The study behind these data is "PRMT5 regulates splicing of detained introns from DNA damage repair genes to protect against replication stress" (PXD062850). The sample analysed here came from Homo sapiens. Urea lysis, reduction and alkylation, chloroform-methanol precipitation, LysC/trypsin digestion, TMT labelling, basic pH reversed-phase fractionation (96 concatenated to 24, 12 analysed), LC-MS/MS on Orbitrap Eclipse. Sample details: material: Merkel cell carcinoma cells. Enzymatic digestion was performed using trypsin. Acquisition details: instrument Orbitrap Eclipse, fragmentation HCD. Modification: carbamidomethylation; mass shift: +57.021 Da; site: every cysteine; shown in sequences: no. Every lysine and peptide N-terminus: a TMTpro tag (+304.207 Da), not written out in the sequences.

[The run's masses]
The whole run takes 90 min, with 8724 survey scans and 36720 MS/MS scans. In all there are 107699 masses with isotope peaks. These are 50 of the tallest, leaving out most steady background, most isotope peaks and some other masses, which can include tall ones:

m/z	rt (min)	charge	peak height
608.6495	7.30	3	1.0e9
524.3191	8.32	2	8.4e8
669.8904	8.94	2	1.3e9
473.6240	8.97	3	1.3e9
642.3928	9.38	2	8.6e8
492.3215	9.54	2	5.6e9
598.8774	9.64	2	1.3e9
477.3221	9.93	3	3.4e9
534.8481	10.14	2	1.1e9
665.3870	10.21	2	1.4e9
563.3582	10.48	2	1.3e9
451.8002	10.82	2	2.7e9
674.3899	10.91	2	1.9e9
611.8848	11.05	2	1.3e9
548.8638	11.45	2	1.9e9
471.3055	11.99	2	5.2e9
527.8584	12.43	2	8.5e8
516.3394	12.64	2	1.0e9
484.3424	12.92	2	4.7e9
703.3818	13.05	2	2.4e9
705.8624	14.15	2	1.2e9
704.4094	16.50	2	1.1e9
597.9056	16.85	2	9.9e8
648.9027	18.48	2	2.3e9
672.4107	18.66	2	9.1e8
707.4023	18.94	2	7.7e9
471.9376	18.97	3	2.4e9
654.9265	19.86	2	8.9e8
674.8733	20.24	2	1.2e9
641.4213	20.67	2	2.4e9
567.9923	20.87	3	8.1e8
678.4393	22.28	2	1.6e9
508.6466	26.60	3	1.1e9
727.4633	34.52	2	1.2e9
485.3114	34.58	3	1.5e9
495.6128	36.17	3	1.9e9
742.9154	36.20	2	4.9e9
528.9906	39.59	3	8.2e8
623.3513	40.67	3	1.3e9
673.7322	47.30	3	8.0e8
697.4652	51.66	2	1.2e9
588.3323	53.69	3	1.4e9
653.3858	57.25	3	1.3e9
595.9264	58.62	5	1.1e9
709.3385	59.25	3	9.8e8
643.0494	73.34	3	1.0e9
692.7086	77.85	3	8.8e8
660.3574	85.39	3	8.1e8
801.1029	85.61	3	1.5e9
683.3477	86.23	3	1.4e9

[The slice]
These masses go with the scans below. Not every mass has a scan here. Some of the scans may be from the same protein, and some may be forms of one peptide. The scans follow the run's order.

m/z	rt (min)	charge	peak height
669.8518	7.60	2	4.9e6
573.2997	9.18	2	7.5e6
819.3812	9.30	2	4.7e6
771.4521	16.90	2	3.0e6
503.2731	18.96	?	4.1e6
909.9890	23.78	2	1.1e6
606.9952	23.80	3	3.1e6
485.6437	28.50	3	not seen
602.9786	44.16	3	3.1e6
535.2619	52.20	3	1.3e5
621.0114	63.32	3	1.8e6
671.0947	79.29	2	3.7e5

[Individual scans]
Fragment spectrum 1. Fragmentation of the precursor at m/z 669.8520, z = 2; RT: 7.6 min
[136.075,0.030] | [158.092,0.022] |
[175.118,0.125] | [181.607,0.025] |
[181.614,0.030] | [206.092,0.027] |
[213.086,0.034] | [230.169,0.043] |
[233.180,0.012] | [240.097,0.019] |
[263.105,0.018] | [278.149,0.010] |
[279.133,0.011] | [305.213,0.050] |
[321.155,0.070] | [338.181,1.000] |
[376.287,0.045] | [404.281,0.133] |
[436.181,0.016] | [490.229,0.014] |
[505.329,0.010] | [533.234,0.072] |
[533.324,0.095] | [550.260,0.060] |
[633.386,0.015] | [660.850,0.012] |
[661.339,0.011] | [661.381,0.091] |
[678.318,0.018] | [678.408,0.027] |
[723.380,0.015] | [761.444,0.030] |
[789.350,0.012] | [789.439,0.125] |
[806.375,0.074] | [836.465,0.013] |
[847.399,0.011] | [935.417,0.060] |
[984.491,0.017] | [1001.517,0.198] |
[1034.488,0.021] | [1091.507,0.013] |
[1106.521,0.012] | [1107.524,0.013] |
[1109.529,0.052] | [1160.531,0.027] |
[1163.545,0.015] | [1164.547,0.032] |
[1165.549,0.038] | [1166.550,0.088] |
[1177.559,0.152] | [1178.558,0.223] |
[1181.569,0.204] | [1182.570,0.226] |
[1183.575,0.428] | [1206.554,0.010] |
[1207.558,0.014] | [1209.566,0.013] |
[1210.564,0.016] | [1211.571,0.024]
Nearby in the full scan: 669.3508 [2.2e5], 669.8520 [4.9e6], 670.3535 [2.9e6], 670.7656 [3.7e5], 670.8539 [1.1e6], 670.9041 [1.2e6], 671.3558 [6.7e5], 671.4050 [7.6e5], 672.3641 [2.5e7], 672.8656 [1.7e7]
Peptide: VEQQPDYR
Reliability: 0.99
From: Afadin (AFDN, P55196)
Peak labels: 338.181 -> y2, 1001.517 -> b6, 404.281 -> b1, 789.439 -> b4, 175.118 -> y1, 533.324 -> b2, 661.381 -> b3, 806.375 -> y6, 533.234 -> y4-17, 321.155 -> y2-17, 935.417 -> y7, 550.260 -> y4, 305.213 -> tag ion, 376.287 -> a1, 213.086 -> int(PD), 136.075 -> imm Y, 761.444 -> a4, 158.092 -> y1-17, 678.318 -> y5, 984.491 -> b6-17, 436.181 -> y3-17, 633.386 -> a3, 660.850 -> prec-18^2, 789.350 -> y6-17, 661.339 -> prec-17^2, 505.329 -> a2

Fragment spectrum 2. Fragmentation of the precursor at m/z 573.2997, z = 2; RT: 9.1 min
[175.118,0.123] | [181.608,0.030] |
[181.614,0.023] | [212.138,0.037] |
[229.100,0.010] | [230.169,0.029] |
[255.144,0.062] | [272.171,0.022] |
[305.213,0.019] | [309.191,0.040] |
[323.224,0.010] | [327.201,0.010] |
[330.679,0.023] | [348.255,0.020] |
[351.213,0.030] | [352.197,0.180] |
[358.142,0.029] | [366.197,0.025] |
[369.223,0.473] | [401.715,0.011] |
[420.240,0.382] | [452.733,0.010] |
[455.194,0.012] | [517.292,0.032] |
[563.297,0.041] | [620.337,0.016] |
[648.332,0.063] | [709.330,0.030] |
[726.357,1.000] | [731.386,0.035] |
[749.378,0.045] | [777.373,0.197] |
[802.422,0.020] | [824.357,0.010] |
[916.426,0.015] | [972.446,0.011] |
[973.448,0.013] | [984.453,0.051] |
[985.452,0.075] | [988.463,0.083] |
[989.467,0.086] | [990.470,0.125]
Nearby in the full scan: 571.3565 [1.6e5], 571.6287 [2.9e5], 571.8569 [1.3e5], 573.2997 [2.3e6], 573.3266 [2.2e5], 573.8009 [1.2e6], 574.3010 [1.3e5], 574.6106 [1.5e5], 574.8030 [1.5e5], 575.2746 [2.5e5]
Peptide: DPMEPPR
Reliability: 0.99
From: SNW domain-containing protein 1 (SNW1, Q13573)
Peak labels: 726.357 -> y6, 369.223 -> y3, 420.240 -> b1, 777.373 -> b4, 352.197 -> y3-17, 175.118 -> y1, 648.332 -> b3, 255.144 -> y2-17, 749.378 -> a4, 517.292 -> b2, 351.213 -> y3-18, 709.330 -> y6-17, 358.142 -> int(PME), 272.171 -> y2, 305.213 -> tag ion, 620.337 -> a3, 455.194 -> int(PMEP), 229.100 -> int(PM)

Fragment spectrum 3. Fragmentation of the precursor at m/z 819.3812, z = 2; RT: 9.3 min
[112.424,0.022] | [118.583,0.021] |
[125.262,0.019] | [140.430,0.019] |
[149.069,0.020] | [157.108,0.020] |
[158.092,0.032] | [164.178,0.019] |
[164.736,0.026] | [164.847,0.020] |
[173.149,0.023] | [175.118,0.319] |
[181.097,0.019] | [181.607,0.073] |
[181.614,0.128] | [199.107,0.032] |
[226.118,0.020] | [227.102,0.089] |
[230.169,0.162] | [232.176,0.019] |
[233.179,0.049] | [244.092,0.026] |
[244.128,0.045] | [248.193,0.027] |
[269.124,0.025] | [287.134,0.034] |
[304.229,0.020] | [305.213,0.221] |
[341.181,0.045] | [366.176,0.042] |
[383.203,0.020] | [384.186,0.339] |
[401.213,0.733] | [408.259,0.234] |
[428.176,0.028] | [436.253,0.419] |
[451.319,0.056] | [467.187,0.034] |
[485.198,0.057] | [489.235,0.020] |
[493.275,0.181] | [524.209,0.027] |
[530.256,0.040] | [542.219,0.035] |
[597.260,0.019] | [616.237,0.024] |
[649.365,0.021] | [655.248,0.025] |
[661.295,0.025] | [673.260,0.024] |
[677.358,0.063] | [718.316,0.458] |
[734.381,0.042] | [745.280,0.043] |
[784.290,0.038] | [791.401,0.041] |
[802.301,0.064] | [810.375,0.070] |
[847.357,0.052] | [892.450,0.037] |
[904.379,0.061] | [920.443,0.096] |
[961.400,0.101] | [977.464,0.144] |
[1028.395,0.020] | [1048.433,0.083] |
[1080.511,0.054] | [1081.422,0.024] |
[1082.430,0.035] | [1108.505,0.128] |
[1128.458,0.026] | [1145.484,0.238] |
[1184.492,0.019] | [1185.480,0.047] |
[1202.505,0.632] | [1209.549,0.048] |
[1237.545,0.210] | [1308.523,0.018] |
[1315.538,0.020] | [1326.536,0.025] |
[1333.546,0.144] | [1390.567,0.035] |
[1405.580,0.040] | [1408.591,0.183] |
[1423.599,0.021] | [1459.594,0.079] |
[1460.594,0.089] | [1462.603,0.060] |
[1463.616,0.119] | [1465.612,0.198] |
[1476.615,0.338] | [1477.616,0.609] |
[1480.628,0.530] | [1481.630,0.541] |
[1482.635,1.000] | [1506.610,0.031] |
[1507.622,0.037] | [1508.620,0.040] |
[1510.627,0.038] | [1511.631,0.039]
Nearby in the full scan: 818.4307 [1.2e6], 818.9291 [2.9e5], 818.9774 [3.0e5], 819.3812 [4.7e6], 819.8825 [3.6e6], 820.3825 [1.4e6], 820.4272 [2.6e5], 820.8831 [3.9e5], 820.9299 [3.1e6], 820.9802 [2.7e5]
Peptide: MGPSGGEGMEPER
Reliability: 0.99
From: LIM and SH3 domain protein 1 (LASP1, Q14847)
Peak labels: 401.213 -> y3, 1202.505 -> y12, 718.316 -> y6, 436.253 -> b1, 384.186 -> y3-17, 175.118 -> y1, 1145.484 -> y11, 408.259 -> a1, 305.213 -> tag ion, 1237.545 -> b10, 493.275 -> b2, 977.464 -> b8, 1108.505 -> b9, 961.400 -> y9, 920.443 -> b7, 227.102 -> int(EP), 1048.433 -> y10, 810.375 -> prec-18^2, 677.358 -> b4, 904.379 -> y8, 485.198 -> int(PSGGEG), 1080.511 -> a9, 847.357 -> y7, 1209.549 -> a10, 1185.480 -> y12-17, 734.381 -> b5, 791.401 -> b6, 530.256 -> y4, 892.450 -> a7, 287.134 -> y2-17, 158.092 -> y1-17, 199.107 -> int(EP-28), 428.176 -> int(PSGGE), 1128.458 -> y11-17, 244.092 -> int(GGE), 661.295 -> y5, 649.365 -> a4, 383.203 -> y3-18, 157.108 -> y1-18, 1184.492 -> y12-18

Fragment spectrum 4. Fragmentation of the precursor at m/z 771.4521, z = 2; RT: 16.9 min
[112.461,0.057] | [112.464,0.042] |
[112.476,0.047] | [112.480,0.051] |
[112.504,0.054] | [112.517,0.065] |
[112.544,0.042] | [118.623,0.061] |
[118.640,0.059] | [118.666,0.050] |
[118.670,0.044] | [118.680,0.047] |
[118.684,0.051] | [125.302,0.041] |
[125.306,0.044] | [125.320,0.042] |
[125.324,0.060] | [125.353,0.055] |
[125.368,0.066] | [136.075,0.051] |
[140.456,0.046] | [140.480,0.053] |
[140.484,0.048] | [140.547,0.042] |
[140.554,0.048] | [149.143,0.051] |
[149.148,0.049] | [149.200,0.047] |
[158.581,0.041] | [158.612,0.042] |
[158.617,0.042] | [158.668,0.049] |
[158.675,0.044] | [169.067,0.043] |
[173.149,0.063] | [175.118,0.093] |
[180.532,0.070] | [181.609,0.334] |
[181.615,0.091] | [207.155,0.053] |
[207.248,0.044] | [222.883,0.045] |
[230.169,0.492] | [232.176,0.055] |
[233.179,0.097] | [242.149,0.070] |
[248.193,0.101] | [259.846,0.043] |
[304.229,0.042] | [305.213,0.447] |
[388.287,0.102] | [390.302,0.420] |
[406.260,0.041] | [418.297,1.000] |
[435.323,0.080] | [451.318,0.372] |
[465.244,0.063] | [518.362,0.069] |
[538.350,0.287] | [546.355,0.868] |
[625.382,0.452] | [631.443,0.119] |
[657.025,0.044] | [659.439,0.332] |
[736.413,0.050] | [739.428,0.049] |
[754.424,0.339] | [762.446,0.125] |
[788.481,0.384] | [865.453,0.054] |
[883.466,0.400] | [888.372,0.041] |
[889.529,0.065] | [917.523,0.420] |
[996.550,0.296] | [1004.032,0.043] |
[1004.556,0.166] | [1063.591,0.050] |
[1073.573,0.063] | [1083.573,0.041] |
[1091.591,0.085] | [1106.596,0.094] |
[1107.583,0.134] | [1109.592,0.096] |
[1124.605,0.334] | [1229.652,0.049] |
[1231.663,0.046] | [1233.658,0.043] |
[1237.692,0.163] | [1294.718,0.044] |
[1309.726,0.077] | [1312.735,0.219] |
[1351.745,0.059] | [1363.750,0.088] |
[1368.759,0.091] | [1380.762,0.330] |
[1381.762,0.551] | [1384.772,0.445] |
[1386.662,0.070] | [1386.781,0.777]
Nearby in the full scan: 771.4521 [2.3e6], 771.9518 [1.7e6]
Peptide: LQIEESSK
Reliability: 0.99
From: General transcription factor IIF subunit 2 (GTF2F2, P13984)
Peak labels: 418.297 -> b1, 546.355 -> b2, 625.382 -> y3, 305.213 -> tag ion, 917.523 -> b5, 390.302 -> a1, 883.466 -> y5, 788.481 -> b4, 451.318 -> y1, 754.424 -> y4, 1124.605 -> y7, 659.439 -> b3, 996.550 -> y6, 538.350 -> y2, 1004.556 -> b6, 1107.583 -> y7-17, 762.446 -> prec-18^2, 631.443 -> a3, 1106.596 -> y7-18, 1091.591 -> b7, 242.149 -> int(QI), 518.362 -> a2, 889.529 -> a5, 1073.573 -> b7-18, 865.453 -> y5-18, 736.413 -> y4-18, 1063.591 -> a7

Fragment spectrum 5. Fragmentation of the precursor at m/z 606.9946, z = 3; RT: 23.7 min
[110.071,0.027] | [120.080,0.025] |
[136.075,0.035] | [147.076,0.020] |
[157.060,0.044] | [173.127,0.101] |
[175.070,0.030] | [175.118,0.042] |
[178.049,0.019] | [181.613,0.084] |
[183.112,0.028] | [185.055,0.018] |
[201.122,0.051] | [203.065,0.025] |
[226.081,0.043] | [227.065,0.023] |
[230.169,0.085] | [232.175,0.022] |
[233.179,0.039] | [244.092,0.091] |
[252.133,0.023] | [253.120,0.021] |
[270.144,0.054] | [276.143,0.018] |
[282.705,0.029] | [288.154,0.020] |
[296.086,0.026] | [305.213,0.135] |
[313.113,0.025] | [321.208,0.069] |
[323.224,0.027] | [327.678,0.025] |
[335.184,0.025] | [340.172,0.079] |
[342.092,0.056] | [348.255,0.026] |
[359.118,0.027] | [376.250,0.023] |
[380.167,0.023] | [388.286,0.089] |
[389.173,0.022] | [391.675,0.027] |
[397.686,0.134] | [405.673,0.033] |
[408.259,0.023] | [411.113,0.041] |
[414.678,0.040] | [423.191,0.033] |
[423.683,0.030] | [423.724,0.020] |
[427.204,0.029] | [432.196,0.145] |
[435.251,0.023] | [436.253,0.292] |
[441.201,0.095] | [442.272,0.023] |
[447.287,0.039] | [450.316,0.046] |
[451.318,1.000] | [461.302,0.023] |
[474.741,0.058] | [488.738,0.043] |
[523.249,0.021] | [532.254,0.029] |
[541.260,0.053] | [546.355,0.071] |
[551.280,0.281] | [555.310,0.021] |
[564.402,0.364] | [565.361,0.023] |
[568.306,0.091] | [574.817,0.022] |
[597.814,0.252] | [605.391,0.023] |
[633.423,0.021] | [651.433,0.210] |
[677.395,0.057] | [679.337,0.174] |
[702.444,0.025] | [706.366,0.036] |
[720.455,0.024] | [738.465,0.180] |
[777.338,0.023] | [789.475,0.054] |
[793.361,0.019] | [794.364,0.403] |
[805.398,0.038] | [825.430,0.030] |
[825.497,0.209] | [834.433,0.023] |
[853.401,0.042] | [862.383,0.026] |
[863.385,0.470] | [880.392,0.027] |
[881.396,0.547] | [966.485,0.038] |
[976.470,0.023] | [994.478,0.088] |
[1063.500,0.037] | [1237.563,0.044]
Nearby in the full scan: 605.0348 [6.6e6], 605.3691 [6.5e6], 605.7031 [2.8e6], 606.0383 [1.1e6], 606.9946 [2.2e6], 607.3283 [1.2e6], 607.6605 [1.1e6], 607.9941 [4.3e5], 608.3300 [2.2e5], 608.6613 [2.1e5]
Peptide: MDQDSLSSSLK
Reliability: 0.99
From: Squalene synthase (FDFT1, P37268)
Peak labels: 451.318 -> y1, 881.396 -> b5, 863.385 -> b5-18, 794.364 -> b4, 564.402 -> y2, 436.253 -> b1, 551.280 -> b2, 651.433 -> y3, 825.497 -> y5, 738.465 -> y4, 679.337 -> b3, 305.213 -> tag ion, 173.127 -> int(SL-28), 244.092 -> int(DQ), 994.478 -> b6, 270.144 -> int(SLS-18), 201.122 -> int(SL), 1237.563 -> b9-18, 157.060 -> int(SS-18), 853.401 -> a5, 966.485 -> a6, 1063.500 -> b7-18, 175.070 -> int(SS), 282.705 -> y2^2, 183.112 -> int(SL-18), 359.118 -> int(DQD), 203.065 -> int(DS), 720.455 -> y4-18, 777.338 -> b4-17, 408.259 -> a1, 976.470 -> b6-18, 633.423 -> y3-18, 288.154 -> int(SLS), 147.076 -> int(SS-28), 185.055 -> int(DS-18)

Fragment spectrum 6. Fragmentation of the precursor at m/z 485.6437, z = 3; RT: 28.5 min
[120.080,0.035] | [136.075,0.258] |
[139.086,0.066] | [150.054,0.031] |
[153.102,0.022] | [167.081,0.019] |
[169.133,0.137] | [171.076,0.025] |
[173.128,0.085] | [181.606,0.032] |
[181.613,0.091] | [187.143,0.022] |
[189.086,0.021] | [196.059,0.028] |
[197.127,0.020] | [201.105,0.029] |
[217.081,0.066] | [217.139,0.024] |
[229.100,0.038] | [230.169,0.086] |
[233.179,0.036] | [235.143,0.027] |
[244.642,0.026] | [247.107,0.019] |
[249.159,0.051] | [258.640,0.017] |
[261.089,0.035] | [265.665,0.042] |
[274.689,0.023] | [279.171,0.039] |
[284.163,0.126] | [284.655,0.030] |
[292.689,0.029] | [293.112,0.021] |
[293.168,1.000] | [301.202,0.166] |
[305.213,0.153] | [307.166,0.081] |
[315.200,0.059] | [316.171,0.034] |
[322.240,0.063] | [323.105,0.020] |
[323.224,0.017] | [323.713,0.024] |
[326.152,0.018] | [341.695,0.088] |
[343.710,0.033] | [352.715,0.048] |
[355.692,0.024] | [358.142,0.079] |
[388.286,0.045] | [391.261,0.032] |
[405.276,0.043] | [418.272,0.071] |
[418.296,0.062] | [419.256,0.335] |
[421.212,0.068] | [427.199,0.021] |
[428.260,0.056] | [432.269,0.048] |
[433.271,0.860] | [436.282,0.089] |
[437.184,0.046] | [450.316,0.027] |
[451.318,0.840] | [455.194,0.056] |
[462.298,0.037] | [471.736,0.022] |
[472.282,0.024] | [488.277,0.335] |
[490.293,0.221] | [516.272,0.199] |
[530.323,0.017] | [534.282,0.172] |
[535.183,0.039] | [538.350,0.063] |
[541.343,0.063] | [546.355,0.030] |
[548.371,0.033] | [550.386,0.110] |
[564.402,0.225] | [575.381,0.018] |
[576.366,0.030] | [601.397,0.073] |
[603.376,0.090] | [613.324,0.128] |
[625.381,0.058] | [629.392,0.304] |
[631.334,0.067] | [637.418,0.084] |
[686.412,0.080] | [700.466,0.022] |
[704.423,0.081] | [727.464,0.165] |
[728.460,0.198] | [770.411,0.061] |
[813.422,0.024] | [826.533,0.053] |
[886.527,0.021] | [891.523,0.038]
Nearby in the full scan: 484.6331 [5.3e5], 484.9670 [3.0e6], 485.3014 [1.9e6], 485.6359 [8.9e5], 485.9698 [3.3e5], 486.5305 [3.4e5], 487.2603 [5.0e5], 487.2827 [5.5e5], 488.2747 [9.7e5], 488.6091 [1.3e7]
Peptide: QPVVYLK
Reliability: 0.99
From: General transcription factor IIF subunit 2 (GTF2F2, P13984)
Peak labels: 433.271 -> b1, 451.318 -> y1, 629.392 -> b3, 136.075 -> imm Y, 564.402 -> y2, 728.460 -> b4, 727.464 -> y3, 305.213 -> tag ion, 601.397 -> a3, 826.533 -> y4, 405.276 -> a1, 891.523 -> b5, 700.466 -> a4, 530.323 -> b2

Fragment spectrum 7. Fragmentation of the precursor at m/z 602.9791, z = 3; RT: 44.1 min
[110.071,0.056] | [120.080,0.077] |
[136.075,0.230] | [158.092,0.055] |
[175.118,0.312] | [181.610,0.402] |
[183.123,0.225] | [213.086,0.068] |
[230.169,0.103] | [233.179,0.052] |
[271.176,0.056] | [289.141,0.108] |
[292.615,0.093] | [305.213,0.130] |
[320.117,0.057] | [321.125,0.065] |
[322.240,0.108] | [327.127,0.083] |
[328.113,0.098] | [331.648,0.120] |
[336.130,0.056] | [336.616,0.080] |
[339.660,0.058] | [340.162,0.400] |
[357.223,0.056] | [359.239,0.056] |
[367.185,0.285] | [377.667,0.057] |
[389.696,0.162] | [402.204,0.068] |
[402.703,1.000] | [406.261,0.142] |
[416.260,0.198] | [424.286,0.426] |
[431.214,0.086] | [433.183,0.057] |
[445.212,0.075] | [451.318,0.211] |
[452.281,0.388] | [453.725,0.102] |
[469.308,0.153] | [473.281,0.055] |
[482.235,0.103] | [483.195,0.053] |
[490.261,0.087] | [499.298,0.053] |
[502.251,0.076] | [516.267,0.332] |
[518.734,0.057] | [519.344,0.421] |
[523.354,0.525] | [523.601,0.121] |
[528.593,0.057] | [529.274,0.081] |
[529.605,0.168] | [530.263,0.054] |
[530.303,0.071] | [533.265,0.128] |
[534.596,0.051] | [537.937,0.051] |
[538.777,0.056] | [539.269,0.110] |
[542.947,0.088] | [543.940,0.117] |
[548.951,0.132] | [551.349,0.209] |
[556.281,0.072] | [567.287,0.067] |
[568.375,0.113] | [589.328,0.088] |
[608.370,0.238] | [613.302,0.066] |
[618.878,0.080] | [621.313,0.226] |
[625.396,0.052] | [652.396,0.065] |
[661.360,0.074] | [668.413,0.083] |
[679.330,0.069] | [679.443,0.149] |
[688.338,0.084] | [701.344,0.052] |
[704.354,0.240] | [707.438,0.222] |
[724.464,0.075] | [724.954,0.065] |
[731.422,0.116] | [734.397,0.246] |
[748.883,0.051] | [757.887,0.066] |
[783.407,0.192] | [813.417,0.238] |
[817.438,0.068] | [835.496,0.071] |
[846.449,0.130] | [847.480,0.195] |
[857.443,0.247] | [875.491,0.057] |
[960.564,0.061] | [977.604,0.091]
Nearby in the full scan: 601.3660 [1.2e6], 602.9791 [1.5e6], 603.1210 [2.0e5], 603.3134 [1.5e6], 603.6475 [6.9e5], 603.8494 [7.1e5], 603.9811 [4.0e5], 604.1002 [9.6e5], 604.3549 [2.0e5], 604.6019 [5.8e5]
Peptide: not identified

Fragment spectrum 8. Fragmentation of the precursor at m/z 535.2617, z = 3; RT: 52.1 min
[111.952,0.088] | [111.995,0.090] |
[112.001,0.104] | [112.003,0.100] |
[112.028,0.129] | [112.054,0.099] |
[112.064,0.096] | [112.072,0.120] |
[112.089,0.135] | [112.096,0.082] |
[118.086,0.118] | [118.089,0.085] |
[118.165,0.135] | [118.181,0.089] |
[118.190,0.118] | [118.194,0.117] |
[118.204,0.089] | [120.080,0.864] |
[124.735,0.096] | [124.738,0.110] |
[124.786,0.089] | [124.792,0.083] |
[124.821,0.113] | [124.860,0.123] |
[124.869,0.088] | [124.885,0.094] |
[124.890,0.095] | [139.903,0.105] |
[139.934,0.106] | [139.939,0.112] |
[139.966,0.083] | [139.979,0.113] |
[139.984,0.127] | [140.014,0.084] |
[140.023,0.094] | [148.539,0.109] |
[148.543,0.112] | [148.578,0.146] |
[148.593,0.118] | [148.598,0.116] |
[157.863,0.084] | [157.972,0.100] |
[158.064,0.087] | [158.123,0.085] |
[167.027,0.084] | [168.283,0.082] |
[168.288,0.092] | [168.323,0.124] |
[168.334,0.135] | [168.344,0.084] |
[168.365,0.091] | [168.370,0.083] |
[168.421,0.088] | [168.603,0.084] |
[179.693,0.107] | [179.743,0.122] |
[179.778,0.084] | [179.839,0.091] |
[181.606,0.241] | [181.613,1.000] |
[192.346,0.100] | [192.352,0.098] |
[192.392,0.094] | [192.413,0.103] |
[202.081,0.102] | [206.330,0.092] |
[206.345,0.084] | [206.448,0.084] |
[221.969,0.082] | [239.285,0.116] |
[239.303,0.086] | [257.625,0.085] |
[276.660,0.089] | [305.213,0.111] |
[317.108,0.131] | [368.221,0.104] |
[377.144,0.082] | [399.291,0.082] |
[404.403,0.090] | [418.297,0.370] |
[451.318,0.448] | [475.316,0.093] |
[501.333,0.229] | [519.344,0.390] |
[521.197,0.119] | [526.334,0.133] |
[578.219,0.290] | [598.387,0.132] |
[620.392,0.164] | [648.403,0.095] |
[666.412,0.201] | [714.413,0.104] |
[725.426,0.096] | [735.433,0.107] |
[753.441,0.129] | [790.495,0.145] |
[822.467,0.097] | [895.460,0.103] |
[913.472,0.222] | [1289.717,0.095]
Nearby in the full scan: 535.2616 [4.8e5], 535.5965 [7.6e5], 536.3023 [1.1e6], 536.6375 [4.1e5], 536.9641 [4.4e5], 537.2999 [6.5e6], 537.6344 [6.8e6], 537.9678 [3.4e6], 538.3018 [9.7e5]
Peptide: no reliable match

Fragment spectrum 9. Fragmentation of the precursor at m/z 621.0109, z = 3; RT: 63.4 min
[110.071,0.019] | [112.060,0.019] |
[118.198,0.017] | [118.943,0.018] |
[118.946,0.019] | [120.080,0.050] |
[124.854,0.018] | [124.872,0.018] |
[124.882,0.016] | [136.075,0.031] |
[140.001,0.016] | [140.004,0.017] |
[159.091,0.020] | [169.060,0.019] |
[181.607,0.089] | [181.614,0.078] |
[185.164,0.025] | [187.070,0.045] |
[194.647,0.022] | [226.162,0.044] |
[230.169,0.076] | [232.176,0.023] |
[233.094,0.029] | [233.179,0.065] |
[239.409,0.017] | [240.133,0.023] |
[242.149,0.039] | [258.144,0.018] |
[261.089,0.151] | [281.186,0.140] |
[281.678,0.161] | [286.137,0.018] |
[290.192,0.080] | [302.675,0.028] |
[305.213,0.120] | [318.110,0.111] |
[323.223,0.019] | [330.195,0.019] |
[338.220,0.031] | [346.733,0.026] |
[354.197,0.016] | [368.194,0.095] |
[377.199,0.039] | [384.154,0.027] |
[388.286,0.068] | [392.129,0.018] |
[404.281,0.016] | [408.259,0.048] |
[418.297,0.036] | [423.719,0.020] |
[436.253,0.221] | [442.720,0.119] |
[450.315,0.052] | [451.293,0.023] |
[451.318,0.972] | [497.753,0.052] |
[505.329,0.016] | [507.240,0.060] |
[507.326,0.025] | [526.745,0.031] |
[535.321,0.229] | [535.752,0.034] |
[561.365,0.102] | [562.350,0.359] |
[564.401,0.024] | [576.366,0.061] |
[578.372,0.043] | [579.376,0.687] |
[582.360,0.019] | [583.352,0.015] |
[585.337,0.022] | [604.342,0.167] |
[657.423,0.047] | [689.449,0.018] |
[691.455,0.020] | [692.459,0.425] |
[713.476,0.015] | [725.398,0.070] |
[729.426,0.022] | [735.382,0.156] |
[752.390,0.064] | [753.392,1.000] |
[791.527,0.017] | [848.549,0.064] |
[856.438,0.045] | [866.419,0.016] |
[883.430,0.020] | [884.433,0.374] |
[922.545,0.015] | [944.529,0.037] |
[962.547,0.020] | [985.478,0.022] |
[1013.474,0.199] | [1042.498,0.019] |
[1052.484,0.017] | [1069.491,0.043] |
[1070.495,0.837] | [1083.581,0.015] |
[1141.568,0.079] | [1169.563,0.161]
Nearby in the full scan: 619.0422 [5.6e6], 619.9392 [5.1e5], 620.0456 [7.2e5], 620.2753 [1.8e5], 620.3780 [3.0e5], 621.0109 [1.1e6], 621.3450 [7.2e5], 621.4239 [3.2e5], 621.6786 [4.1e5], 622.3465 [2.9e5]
Peptide: MVSMMEGVIQK
Reliability: 0.99
From: Afadin (AFDN, P55196)
Peak labels: 753.392 -> b4, 451.318 -> y1, 1070.495 -> b7, 579.376 -> y2, 692.459 -> y3, 884.433 -> b5, 562.350 -> y2-17, 535.321 -> b2, 436.253 -> b1, 1013.474 -> b6, 604.342 -> b3-18, 1169.563 -> b8, 281.678 -> y2-17^2, 735.382 -> b4-18, 261.089 -> int(ME), 305.213 -> tag ion, 318.110 -> int(MEG), 561.365 -> y2-18, 290.192 -> y2^2, 1141.568 -> a8, 725.398 -> a4, 848.549 -> y5, 408.259 -> a1, 187.070 -> int(EG), 856.438 -> a5, 226.162 -> y1^2, 242.149 -> int(IQ), 338.220 -> y3-17^2, 233.094 -> int(ME-28), 346.733 -> y3^2, 507.326 -> a2, 985.478 -> a6, 169.060 -> int(EG-18), 1042.498 -> a7, 392.129 -> int(MME), 286.137 -> int(EGV), 791.527 -> y4, 1052.484 -> b7-18, 866.419 -> b5-18

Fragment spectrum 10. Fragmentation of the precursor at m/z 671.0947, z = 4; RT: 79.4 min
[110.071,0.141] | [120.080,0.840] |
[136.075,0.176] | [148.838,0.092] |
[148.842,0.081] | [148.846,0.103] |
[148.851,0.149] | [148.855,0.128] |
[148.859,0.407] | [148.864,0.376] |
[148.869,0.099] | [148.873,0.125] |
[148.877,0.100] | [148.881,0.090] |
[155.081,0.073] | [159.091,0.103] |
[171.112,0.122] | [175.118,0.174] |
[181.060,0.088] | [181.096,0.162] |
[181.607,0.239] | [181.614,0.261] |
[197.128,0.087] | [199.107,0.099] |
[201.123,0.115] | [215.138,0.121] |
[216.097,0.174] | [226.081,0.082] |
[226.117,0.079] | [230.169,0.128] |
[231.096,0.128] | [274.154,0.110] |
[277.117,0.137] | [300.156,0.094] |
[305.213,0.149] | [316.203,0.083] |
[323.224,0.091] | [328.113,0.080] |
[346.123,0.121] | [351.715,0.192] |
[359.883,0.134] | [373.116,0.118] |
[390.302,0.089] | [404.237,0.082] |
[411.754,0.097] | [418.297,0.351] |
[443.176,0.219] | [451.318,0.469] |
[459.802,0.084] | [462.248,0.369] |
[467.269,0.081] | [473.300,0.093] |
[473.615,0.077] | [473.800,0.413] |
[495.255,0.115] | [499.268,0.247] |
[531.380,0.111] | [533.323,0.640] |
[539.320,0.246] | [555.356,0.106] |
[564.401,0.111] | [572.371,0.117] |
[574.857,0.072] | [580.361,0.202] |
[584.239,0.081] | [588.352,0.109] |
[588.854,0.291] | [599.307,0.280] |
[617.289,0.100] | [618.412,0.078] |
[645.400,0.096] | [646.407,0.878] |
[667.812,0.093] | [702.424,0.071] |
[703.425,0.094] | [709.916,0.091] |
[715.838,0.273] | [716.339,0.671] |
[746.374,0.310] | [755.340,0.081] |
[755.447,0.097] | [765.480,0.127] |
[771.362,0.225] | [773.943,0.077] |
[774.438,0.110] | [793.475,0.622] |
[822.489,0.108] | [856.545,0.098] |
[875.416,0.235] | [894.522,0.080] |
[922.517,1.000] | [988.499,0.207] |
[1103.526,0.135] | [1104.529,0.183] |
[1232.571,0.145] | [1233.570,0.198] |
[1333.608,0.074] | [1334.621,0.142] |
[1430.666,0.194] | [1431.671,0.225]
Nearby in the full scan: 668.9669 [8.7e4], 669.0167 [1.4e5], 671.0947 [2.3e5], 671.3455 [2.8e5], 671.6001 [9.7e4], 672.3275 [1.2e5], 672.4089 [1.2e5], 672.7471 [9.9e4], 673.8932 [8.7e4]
Peptide: LDLFEISQPTEDLEFHGVMR with an M+1 precursor
Reliability: 0.99
From: Afadin (AFDN, P55196)
Peak labels: 922.517 -> b5, 646.407 -> b3, 120.080 -> imm F, 716.339 -> y12^2 isotope, 533.323 -> b2, 793.475 -> b4, 462.248 -> y4, 418.297 -> b1, 746.374 -> y6, 599.307 -> y5, 715.838 -> y12^2, 875.416 -> y7, 1431.671 -> y12 isotope, 443.176 -> int(PTED), 988.499 -> y8, 1233.570 -> y10 isotope, 1430.666 -> y12, 1104.529 -> y9 isotope, 175.118 -> y1, 305.213 -> tag ion, 1232.571 -> y10, 1334.621 -> y11 isotope, 110.071 -> imm H, 1103.526 -> y9, 765.480 -> a4, 346.123 -> int(TED), 300.156 -> y5^2, 390.302 -> a1, 894.522 -> a5, 328.113 -> int(TED-18), 618.412 -> a3, 1333.608 -> y11

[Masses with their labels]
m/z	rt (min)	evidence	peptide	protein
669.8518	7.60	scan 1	VEQQPDYR	AFDN
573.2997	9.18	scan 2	DPMEPPR	SNW1
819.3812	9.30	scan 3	MGPSGGEGMEPER	LASP1
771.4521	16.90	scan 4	LQIEESSK	GTF2F2
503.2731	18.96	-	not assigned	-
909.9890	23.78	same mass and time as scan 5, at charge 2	MDQDSLSSSLK	FDFT1
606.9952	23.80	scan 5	MDQDSLSSSLK	FDFT1
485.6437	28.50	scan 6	QPVVYLK	GTF2F2
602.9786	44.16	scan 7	not assigned	-
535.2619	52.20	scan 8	not assigned	-
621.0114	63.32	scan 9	MVSMMEGVIQK	AFDN
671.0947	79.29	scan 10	LDLFEISQPTEDLEFHGVMR with an M+1 precursor	AFDN

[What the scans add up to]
- Scans 1, 9 and 10: 3 peptides of Afadin (AFDN, P55196). These scans cover residues 25-44, 578-585 and 670-680 of its 1824 residues.
- Scans 4 and 6: 2 peptides of General transcription factor IIF subunit 2 (GTF2F2, P13984). These scans cover residues 130-137 and 208-214 of its 249 residues.